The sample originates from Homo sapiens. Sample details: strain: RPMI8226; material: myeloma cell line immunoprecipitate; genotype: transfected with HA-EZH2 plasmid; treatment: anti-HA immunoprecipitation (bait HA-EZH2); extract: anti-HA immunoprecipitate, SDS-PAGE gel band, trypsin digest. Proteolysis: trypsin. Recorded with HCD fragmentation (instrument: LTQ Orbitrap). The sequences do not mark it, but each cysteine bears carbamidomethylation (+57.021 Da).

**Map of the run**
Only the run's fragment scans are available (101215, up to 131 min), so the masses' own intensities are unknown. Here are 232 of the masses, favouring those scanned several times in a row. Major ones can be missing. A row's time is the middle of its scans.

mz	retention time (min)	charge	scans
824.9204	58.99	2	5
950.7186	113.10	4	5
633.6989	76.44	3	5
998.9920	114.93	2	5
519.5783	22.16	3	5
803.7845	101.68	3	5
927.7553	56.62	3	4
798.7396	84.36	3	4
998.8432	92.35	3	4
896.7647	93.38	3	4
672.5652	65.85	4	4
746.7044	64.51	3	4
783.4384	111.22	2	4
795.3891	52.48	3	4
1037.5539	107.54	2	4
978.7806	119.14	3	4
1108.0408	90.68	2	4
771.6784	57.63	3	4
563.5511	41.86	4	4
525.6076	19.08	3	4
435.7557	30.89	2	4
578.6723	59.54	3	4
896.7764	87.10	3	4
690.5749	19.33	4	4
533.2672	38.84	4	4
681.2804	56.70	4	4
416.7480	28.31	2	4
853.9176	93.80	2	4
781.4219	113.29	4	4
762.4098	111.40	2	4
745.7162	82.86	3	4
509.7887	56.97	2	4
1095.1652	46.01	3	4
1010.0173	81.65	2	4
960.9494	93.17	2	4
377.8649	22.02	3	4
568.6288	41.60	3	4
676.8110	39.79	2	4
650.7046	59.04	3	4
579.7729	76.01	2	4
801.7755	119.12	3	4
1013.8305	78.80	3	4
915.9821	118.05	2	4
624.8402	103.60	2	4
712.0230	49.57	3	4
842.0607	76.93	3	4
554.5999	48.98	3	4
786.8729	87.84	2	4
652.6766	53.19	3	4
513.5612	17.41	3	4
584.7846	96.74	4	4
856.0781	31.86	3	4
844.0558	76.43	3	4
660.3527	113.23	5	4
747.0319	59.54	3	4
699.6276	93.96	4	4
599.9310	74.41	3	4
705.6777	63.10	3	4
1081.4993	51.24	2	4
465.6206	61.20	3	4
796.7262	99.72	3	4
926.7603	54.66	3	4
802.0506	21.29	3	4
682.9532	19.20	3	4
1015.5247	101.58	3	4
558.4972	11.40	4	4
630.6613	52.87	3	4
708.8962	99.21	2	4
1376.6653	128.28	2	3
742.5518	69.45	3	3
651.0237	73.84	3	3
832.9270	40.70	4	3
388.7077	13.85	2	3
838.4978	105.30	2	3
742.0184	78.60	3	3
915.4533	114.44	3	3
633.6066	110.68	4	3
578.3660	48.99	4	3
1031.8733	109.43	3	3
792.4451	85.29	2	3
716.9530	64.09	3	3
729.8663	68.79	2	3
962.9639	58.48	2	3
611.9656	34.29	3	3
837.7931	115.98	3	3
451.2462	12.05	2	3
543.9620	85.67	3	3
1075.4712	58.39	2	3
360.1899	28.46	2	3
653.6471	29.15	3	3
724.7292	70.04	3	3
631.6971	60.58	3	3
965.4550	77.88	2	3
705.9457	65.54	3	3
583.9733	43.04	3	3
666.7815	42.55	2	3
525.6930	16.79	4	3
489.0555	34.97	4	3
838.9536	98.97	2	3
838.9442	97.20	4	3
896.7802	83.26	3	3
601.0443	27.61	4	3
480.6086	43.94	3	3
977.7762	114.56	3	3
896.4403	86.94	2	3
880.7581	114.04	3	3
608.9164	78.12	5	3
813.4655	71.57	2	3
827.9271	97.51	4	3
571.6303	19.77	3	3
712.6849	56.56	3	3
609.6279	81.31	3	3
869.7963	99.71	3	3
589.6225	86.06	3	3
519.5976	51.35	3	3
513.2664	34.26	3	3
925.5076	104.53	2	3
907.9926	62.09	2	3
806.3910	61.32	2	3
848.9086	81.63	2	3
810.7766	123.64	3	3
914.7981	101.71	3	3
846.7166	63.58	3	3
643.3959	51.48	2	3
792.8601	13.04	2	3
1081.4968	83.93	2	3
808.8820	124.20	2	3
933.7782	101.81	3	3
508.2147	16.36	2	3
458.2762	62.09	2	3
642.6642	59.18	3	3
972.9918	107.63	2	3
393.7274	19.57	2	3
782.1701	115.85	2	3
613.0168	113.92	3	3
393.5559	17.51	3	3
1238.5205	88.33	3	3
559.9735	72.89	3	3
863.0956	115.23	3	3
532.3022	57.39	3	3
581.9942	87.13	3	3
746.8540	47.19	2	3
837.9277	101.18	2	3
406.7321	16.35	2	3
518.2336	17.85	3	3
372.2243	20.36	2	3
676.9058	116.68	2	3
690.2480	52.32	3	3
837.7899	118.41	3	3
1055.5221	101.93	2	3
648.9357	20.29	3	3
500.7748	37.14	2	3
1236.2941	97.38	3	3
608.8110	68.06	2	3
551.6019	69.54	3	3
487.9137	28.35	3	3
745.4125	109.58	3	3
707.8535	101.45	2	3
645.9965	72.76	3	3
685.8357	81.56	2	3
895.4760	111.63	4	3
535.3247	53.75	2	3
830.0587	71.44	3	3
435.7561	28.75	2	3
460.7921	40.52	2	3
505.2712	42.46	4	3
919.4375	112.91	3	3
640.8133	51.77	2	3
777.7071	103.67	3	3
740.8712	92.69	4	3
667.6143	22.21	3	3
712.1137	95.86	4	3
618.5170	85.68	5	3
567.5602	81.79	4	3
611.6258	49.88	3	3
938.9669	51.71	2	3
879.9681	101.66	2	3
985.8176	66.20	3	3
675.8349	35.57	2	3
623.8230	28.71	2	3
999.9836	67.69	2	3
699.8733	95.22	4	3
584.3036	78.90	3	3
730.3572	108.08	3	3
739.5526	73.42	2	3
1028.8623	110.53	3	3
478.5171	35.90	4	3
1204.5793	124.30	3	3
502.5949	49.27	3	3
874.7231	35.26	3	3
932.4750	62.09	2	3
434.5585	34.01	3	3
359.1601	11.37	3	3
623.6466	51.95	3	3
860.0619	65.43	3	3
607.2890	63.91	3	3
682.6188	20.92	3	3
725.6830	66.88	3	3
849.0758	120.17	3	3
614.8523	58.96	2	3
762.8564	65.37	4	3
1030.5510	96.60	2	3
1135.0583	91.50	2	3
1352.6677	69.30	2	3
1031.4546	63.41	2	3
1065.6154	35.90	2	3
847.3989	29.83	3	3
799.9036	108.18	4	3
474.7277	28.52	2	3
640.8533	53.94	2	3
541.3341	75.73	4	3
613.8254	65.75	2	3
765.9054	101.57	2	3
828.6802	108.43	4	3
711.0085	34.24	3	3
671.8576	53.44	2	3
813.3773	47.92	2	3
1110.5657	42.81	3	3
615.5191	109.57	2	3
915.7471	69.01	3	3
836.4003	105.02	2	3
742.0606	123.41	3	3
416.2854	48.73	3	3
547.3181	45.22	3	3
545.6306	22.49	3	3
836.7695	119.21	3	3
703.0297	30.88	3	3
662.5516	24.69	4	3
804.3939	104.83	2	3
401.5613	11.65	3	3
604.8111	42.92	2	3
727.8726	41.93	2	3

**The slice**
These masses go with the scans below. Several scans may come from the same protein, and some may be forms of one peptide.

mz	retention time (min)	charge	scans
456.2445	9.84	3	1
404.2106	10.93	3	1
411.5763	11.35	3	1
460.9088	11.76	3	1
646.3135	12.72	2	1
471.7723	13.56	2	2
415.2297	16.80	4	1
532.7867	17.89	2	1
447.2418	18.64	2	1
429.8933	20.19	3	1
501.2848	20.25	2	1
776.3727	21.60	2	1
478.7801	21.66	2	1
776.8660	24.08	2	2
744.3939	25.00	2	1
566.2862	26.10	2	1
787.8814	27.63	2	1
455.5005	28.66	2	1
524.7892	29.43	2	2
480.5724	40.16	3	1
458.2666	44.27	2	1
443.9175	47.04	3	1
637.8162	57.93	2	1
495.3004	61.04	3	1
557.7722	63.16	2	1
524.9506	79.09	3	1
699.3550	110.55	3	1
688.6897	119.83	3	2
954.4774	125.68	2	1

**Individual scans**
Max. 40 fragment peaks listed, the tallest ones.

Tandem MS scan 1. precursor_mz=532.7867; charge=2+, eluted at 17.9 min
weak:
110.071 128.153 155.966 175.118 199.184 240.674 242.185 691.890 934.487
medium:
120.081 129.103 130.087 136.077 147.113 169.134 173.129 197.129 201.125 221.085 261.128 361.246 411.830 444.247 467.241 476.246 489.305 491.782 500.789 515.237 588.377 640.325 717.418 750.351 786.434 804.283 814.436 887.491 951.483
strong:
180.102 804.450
Call: LM(ox)SEVQTLK [very strong, 99%]
Annotated peaks:
y1-18	129.103
y1-17	130.087
y1	147.113
b2-64	197.129
b2	261.128
y3	361.246
y8-64^2	444.247
y8-18^2	467.241
y8^2	476.246
y4	489.305
precursor-64^2	500.789
y5	588.377
y6	717.418
y7-18	786.434
y7	804.450
y8-64	887.491
y8	951.483

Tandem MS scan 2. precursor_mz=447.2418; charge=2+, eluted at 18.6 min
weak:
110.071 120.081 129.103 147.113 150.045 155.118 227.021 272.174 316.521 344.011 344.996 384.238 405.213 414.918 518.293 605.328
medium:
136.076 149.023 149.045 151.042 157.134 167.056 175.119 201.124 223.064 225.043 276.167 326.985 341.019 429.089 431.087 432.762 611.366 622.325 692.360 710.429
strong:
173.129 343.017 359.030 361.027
Call: SLSSLETR picked at isotope +1 [very strong, 99%]
Annotated peaks:
a2	173.129
y1	175.119
b2	201.124
y2	276.167
y3	405.213
y4	518.293
y5	605.328
y6	692.360

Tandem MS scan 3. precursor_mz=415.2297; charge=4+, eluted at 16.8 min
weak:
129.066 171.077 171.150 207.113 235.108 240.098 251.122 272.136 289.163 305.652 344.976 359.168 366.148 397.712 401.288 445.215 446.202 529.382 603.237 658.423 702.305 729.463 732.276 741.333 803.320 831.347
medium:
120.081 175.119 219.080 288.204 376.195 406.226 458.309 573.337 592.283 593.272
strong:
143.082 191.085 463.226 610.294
Call: ELAEAQ(deam)REAELLRK picked at isotope +1 [weak, 55%]
Annotated peaks:
y4	529.382
y5	658.423
y6	729.463

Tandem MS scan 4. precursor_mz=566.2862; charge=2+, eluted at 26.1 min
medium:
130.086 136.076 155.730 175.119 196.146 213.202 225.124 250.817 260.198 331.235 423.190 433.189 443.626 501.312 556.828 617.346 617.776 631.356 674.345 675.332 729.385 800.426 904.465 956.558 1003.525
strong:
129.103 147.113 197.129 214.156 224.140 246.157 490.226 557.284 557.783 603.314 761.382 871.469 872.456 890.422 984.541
Call: QLESAIEDAR [very strong, 99%]
Annotated peaks:
y1	175.119
a2	214.156
b2-18	224.140
b2-17	225.124
y2	246.157
y4	490.226
precursor-18^2	557.284
precursor-18^2 iso1	557.783
y5	603.314
y6	674.345
y7	761.382
y8	890.422

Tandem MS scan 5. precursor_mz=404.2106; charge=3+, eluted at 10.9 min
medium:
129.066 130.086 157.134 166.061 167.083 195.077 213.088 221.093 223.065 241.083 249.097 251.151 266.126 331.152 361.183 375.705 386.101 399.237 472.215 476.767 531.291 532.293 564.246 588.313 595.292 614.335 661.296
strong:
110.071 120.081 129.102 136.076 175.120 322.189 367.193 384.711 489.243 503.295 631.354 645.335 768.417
Call: EEAIHQSQLR [very strong, 99%]
Annotated peaks:
immonium H	110.071
y1	175.120
b2-18	241.083
int AIH	322.189
y6-18^2	375.705
y6^2	384.711
y3-17	399.237
y8^2	476.767
y4	503.295
y9-18^2	532.293
y5	631.354
y6	768.417

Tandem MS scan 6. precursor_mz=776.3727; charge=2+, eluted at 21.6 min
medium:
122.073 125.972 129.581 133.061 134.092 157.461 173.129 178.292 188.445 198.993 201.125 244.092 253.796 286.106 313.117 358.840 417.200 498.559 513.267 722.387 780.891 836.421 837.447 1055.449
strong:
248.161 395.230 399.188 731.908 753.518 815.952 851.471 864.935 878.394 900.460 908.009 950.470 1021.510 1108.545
Call: LSDQSANNNNVFTK [very strong, 99%]
Annotated peaks:
a2	173.129
b2	201.125
y2	248.161
y3	395.230
y6	722.387
y7	836.421
y8	950.470
y9	1021.510
y10	1108.545

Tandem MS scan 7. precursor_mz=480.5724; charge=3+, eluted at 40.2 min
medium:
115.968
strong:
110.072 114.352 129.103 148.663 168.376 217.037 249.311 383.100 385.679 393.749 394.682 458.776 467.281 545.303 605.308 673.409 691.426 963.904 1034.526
Call: EDTCFLKEQLR picked at isotope +1 [strong, 90%]
Annotated peaks:
y6^2	393.749
y7^2	467.281
y4	545.303
y5	673.409

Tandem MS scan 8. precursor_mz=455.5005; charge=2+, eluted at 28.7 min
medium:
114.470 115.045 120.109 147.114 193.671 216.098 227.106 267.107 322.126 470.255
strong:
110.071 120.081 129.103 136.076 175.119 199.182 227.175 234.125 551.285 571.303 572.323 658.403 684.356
Call: no confident match

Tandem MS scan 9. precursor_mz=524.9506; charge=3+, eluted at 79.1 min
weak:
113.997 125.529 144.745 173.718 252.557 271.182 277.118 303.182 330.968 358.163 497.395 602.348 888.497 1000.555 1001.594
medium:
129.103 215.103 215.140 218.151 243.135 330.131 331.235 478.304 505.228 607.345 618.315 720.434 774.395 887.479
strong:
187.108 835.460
Call: LEDSKLLGDLWQR [strong, 90%]
Annotated peaks:
a2	215.140
b2	243.135
y2	303.182
b3	358.163
y4	602.348
y6	774.395
y7	887.479
y8	1000.555
Probably mixed in: DVDLEFLAK, 2+, precursor 525.28. Ions: b2 215.103, y2 218.151, b3 330.131, y3 331.235, y4 478.304, y5 607.345, y6 720.434, y7 835.460

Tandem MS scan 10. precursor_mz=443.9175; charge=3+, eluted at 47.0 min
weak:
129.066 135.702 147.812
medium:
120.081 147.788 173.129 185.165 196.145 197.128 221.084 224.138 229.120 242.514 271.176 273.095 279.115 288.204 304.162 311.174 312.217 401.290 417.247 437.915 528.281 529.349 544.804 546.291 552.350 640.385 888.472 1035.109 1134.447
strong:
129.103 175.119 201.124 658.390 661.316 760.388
Call: QLSLKVDELER [very strong, 99%]
Annotated peaks:
y1	175.119
b2-18	224.138
y2	304.162
b3-18	311.174
y3	417.247
precursor-18^3	437.915
y4-18	528.281
y9^2	544.804
y4	546.291
b5-18	552.350
y5	661.316
y6	760.388

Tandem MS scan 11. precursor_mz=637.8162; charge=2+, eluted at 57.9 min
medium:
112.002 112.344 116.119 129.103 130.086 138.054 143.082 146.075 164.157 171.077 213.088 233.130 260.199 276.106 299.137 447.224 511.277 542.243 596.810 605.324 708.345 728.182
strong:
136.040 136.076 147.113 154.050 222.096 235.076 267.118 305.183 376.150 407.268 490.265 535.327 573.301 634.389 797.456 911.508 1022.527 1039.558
Call: SM(ox)QNYVQFLK picked at isotope +1 [very strong, 99%]
Annotated peaks:
y1-18	129.103
y1-17	130.086
immonium Y	136.076
y1	147.113
b2-64	171.077
b2	235.076
y2	260.199
b3-64	299.137
y3	407.268
y4	535.327
y5	634.389
y6	797.456
y7	911.508
y8-17	1022.527
y8	1039.558

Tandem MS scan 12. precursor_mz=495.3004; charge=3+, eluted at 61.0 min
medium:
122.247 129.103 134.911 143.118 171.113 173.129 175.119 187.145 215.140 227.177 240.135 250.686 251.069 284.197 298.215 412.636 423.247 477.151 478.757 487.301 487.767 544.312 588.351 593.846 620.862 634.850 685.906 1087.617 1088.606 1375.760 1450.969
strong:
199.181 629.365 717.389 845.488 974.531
Call: LIAVLEKETAQLR [very strong, 99%]
Annotated peaks:
int AV-28	143.118
int AV	171.113
y1	175.119
a2	199.181
b2	227.177
int IAV	284.197
b3	298.215
y7^2	423.247
y4	487.301
y8^2	487.767
y9^2	544.312
y5	588.351
y10^2	593.846
y11^2	629.365
y12^2	685.906
y6	717.389
y7	845.488
y8	974.531
y9	1087.617

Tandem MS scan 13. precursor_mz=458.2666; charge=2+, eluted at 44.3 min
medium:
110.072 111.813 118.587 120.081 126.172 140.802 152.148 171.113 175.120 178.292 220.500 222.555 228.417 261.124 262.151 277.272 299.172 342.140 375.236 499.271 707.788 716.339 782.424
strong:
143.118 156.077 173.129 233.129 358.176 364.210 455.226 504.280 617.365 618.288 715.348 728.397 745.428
Call: GLQLELSR [very strong, 99%]
Annotated peaks:
a2	143.118
b2	171.113
y1	175.120
y2	262.151
b3	299.172
y6-18^2	364.210
y3	375.236
y4	504.280
y5	617.365
y6-17	728.397
y6	745.428

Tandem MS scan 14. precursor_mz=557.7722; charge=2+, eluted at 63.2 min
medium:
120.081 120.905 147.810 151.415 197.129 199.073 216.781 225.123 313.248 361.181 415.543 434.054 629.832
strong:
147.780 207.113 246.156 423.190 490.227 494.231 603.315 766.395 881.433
Compared with scan 4, this peptide measures about 17.03 Da lighter. Recurring here: that scan's y2, y4 and y5.
Call: (pyro)-QLESAIEDAR [very strong, 99%]
Annotated peaks:
a2	197.129
b2-18	207.113
b2	225.123
y2	246.156
y3	361.181
b4-18	423.190
y4	490.227
b5-18	494.231
y5	603.315

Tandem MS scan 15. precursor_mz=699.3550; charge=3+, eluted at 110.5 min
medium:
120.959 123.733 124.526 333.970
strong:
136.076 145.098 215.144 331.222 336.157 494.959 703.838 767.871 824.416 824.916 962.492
Call: TAYILQAVESAW(diox)EGVDRR [very weak, 35%]
Annotated peaks:
immonium Y	136.076
a2	145.098
y2	331.222
b3	336.157
y12^2	703.838
y13^2	767.871
y14^2	824.416
y14^2 iso1	824.916
y16^2	962.492

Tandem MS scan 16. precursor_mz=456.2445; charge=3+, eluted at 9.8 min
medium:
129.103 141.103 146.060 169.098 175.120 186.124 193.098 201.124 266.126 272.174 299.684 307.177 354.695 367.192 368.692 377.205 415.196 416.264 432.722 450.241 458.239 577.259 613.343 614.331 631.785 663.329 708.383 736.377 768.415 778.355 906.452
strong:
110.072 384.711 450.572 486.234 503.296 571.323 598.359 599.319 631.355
Against scan 5, the neutral mass is about 156.10 Da heavier. Recurring here: that scan's y1, y4, y5, y6 and y6^2.
Call: REEAIHQSQLR [very strong, 99%]
Annotated peaks:
immonium H	110.072
y1	175.120
int HQ	266.126
y5-18^2	307.177
b6^2	368.692
y6^2	384.711
b3	415.196
y3	416.264
b7^2	432.722
precursor-18^3	450.241
precursor-17^3	450.572
a4	458.239
b4	486.234
y4	503.296
a5	571.323
b5	599.319
y5-18	613.343
y5-17	614.331
y5	631.355
a6	708.383
b6	736.377
y6	768.415

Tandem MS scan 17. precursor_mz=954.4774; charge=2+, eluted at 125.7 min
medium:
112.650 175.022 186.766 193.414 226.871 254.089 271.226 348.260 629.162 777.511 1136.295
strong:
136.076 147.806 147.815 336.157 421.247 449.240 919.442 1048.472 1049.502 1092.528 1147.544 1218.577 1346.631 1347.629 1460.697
Call: TAYILQAVESAWEGVDR [strong, 90%]
Annotated peaks:
immonium Y	136.076
b3	336.157
a4	421.247
b4	449.240
y9	1048.472
y10	1147.544
y11	1218.577
y12	1346.631
y12 iso1	1347.629

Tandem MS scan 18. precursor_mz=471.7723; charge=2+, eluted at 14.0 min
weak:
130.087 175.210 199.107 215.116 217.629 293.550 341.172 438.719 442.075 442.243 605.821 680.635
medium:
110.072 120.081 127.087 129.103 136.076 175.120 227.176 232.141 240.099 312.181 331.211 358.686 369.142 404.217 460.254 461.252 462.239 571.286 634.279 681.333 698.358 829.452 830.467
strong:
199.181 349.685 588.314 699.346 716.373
Call: LIQQEVGR [very strong, 99%]
Annotated peaks:
y1	175.120
a2	199.181
y2-17	215.116
b2	227.176
y2	232.141
y3	331.211
y6-18^2	349.685
y6^2	358.686
y4-18	442.243
y4	460.254
y5-17	571.286
y5	588.314
y6-18	698.358
y6-17	699.346
y6	716.373
y7	829.452

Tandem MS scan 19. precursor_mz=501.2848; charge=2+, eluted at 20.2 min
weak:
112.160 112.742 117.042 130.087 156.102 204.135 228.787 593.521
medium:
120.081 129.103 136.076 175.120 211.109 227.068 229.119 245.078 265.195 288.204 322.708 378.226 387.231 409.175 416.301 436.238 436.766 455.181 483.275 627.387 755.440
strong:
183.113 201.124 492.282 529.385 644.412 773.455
Call: EVEDLKLR [very strong, 99%]
Annotated peaks:
y1	175.120
a2	201.124
b2-18	211.109
int ED-18	227.068
b2	229.119
int ED	245.078
y4^2	265.195
y2	288.204
y5^2	322.708
y6-18^2	378.226
y6^2	387.231
y3	416.301
y7^2	436.766
b4-18	455.181
precursor-18^2	492.282
y4	529.385
y5-17	627.387
y5	644.412
y6-18	755.440
y6	773.455

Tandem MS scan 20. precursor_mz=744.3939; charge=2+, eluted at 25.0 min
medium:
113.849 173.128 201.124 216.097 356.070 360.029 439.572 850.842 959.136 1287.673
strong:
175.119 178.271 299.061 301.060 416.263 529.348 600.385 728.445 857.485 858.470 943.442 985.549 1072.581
Call: VTSQSQEQAILQR [very strong, 99%]
Annotated peaks:
a2	173.128
y1	175.119
b2	201.124
int SQ	216.097
y3	416.263
y4	529.348
y5	600.385
y6	728.445
y7	857.485
y8	985.549
y9	1072.581
y11	1287.673

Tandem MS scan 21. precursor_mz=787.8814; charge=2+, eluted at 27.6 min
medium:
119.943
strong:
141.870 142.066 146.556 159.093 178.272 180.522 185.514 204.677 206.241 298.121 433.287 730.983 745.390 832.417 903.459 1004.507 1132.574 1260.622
Call: WQQQTASAEEQLR [very strong, 99%]
Annotated peaks:
immonium W	159.093
b2-17	298.121
y6	745.390
y7	832.417
y8	903.459
y9	1004.507
y10	1132.574
y11	1260.622

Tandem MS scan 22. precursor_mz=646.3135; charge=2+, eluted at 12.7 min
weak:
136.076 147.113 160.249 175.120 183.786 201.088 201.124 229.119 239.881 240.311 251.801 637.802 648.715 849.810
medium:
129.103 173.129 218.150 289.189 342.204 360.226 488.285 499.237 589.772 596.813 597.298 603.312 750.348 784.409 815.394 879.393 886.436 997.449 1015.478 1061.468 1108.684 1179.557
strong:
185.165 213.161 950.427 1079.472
Call: LVEAEM(ox)DGAAAAK [very strong, 99%]
Annotated peaks:
y1-18	129.103
y1	147.113
a2	185.165
int EA	201.088
y2-17	201.124
b2	213.161
y2	218.150
int VE	229.119
y3	289.189
b3	342.204
y4	360.226
y6	488.285
y12^2	589.772
y7	603.312
precursor-17^2	637.802
y8	750.348
y9-64	815.394
y9	879.393
y10-64	886.436
y10	950.427
y11-64	1015.478
y11-18	1061.468
y11	1079.472

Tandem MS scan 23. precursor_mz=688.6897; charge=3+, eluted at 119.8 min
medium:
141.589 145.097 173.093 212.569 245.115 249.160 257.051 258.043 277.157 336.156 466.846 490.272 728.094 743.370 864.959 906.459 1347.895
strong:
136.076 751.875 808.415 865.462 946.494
Call: TAYILQAVESAWEGVDRR [weak, 60%]
Annotated peaks:
immonium Y	136.076
a2	145.097
b2	173.093
int YI-28	249.160
int YI	277.157
b3	336.156
y13^2	751.875
y14^2	808.415
y15^2	864.959
y15^2 iso1	865.462
y16^2	946.494

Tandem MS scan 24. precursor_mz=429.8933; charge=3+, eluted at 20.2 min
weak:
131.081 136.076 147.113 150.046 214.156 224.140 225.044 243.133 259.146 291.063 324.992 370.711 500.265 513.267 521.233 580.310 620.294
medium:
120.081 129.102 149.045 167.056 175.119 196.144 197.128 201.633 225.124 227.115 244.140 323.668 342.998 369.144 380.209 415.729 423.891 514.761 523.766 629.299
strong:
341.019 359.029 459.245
Call: QLESAIEDARR [very strong, 99%]
Annotated peaks:
y1	175.119
y3^2	201.633
a2	214.156
b2-18	224.140
b2-17	225.124
int LE	243.133
y4^2	259.146
y5^2	323.668
y6^2	380.209
y7^2	415.729
precursor-18^3	423.891
y8^2	459.245
y4-17	500.265
y9-18^2	514.761
y9^2	523.766
y10^2	580.310
y5-17	629.299

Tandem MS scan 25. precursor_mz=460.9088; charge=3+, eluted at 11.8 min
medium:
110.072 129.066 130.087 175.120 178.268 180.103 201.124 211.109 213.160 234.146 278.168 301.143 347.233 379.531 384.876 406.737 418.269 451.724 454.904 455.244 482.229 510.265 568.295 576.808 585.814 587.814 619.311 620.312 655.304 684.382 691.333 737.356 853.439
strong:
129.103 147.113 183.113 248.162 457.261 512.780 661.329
Call: (pyro)-QVEQTKEHALSK [very strong, 99%]
Annotated peaks:
immonium H	110.072
y1-18	129.103
y1-17	130.087
y1	147.113
a2	183.113
y4-17^2	201.124
b2	211.109
y2	234.146
y5^2	278.168
y3	347.233
y7^2	406.737
y4	418.269
precursor-18^3	454.904
y8^2	457.261
b8^2	482.229
y9-17^2	512.780
y10-18^2	576.808
y10^2	585.814

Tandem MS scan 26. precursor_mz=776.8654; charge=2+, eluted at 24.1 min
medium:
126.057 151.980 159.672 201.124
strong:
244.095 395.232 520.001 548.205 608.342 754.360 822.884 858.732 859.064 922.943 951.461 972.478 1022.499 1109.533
Against scan 6, this peptide measures about 0.99 Da heavier. Recurring here: that scan's b2 and y3. Shifted by that mass: that scan's y8 to 951.461, y9 to 1022.499, y10 to 1109.533.
Call: LSDQSANNN(deam)NVFTK [weak, 60%] or LSDQSAN(deam)NNNVFTK [very weak, 15%] or LSDQSANN(deam)NNVFTK [very weak, 10%]
Annotated peaks (best match):
b2	201.124
int DQ	244.095
y3	395.232
y5	608.342
y8	951.461
y9	1022.499
y10	1109.533

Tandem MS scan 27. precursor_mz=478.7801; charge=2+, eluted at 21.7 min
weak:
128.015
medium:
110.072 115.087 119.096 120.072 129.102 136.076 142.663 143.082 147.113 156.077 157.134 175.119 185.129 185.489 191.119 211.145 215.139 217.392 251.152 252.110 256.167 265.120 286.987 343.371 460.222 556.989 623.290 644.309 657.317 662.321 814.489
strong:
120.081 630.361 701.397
Call: AALAGAEVVR [strong, 90%]
Annotated peaks:
a2	115.087
b2	143.082
y1	175.119
b3	256.167
y6	630.361
y7	701.397
y8	814.489

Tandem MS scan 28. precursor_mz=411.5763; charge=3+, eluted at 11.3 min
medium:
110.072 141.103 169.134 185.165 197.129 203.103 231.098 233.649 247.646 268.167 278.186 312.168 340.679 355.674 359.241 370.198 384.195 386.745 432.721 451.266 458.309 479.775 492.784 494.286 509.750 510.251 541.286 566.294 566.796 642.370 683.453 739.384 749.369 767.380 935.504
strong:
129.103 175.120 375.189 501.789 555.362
Call: TKTELSQLRR picked at isotope +1 [strong, 90%]
Annotated peaks:
y1	175.120
y6^2	386.745
y7^2	451.266
y8-18^2	492.784
y8^2	501.789
y5-17	642.370

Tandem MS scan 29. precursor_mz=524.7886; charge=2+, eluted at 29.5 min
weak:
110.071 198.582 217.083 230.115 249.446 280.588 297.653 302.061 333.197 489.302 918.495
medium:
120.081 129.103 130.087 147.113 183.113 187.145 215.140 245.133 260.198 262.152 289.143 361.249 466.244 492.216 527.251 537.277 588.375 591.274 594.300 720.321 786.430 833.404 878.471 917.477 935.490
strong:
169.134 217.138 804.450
Compared with scan 1, the neutral mass is about 16.00 Da lighter. The peaks in common include that scan's y1, y3, y4, y5 and y7. Shifted by that mass: scan 1's b2 to 245.133, y8 to 935.490.
Call: LMSEVQTLK [very strong, 99%]
Annotated peaks:
y1-18	129.103
y1-17	130.087
y1	147.113
int TL-28	187.145
int TL	215.140
int SE	217.083
a2	217.138
int QT	230.115
b2	245.133
y2	260.198
y3	361.249
y4	489.302
y5	588.375
y7	804.450
y8-18	917.477
y8	935.490

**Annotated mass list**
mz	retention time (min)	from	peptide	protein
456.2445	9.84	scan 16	REEAIHQSQLR	ODF2
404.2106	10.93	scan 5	EEAIHQSQLR	ODF2
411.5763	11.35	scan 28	TKTELSQLRR picked at isotope +1	ODF2
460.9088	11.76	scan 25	(pyro)-QVEQTKEHALSK	ODF2
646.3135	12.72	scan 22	LVEAEM(ox)DGAAAAK	ODF2
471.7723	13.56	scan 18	LIQQEVGR	CCHCR1
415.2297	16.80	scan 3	ELAEAQ(deam)REAELLRK picked at isotope +1 (uncertain)	CCHCR1, if the peptide is right
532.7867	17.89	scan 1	LM(ox)SEVQTLK	TAX1BP1
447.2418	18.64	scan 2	SLSSLETR picked at isotope +1	CCHCR1
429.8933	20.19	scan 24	QLESAIEDARR	ODF2
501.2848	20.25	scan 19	EVEDLKLR	TAX1BP1
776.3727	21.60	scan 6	LSDQSANNNNVFTK	TAX1BP1
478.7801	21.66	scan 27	AALAGAEVVR	CCHCR1
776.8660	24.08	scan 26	LSDQSANNN(deam)NVFTK (site uncertain)	TAX1BP1
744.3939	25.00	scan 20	VTSQSQEQAILQR	CCHCR1
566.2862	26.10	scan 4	QLESAIEDAR	ODF2
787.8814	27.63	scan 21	WQQQTASAEEQLR	CCHCR1
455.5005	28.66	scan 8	not assigned	-
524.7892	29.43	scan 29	LMSEVQTLK	TAX1BP1
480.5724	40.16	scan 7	EDTCFLKEQLR picked at isotope +1	TAX1BP1
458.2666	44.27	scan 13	GLQLELSR	CCHCR1
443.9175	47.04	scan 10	QLSLKVDELER	ODF2
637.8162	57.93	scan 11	SM(ox)QNYVQFLK picked at isotope +1	ODF2
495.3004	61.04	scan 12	LIAVLEKETAQLR	TAX1BP1
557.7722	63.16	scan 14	(pyro)-QLESAIEDAR	ODF2
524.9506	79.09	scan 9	LEDSKLLGDLWQR	ASCC2
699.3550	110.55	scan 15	TAYILQAVESAW(diox)EGVDRR (only a guess)	ASCC2, if the peptide is right
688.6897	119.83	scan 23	TAYILQAVESAWEGVDRR (uncertain)	ASCC2, if the peptide is right
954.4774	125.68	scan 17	TAYILQAVESAWEGVDR	ASCC2

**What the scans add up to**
- Scans 1, 6, 7, 12, 19, 26 and 29: 5 peptides of Tax1-binding protein 1 (TAX1BP1, Q86VP1). These scans cover residues 167-179, 297-305, 347-357, 434-441 and 466-479 of its 789 residues.
- Scans 2, 13, 18, 20, 21 and 27: 6 peptides of Coiled-coil alpha-helical rod protein 1 (CCHCR1, Q8TD31). These scans cover residues 148-157, 203-210, 373-385, 403-410, 418-430 and 525-532 of its 782 residues. Scan 3 may belong here too.
- Scans 4, 5, 10, 11, 14, 16, 22, 24, 25 and 28: 9 peptides of Outer dense fiber protein 2 (ODF2, Q5BJF6). These scans cover residues 211-223, 661-671, 690-700, 714-736, 754-763 and 792-801 of its 829 residues.
- Scans 9 and 17: 2 peptides of Activating signal cointegrator 1 complex subunit 2 (ASCC2, Q9H1I8). These scans cover residues 299-311 and 392-408 of its 757 residues. Scans 15 and 23 may belong here too.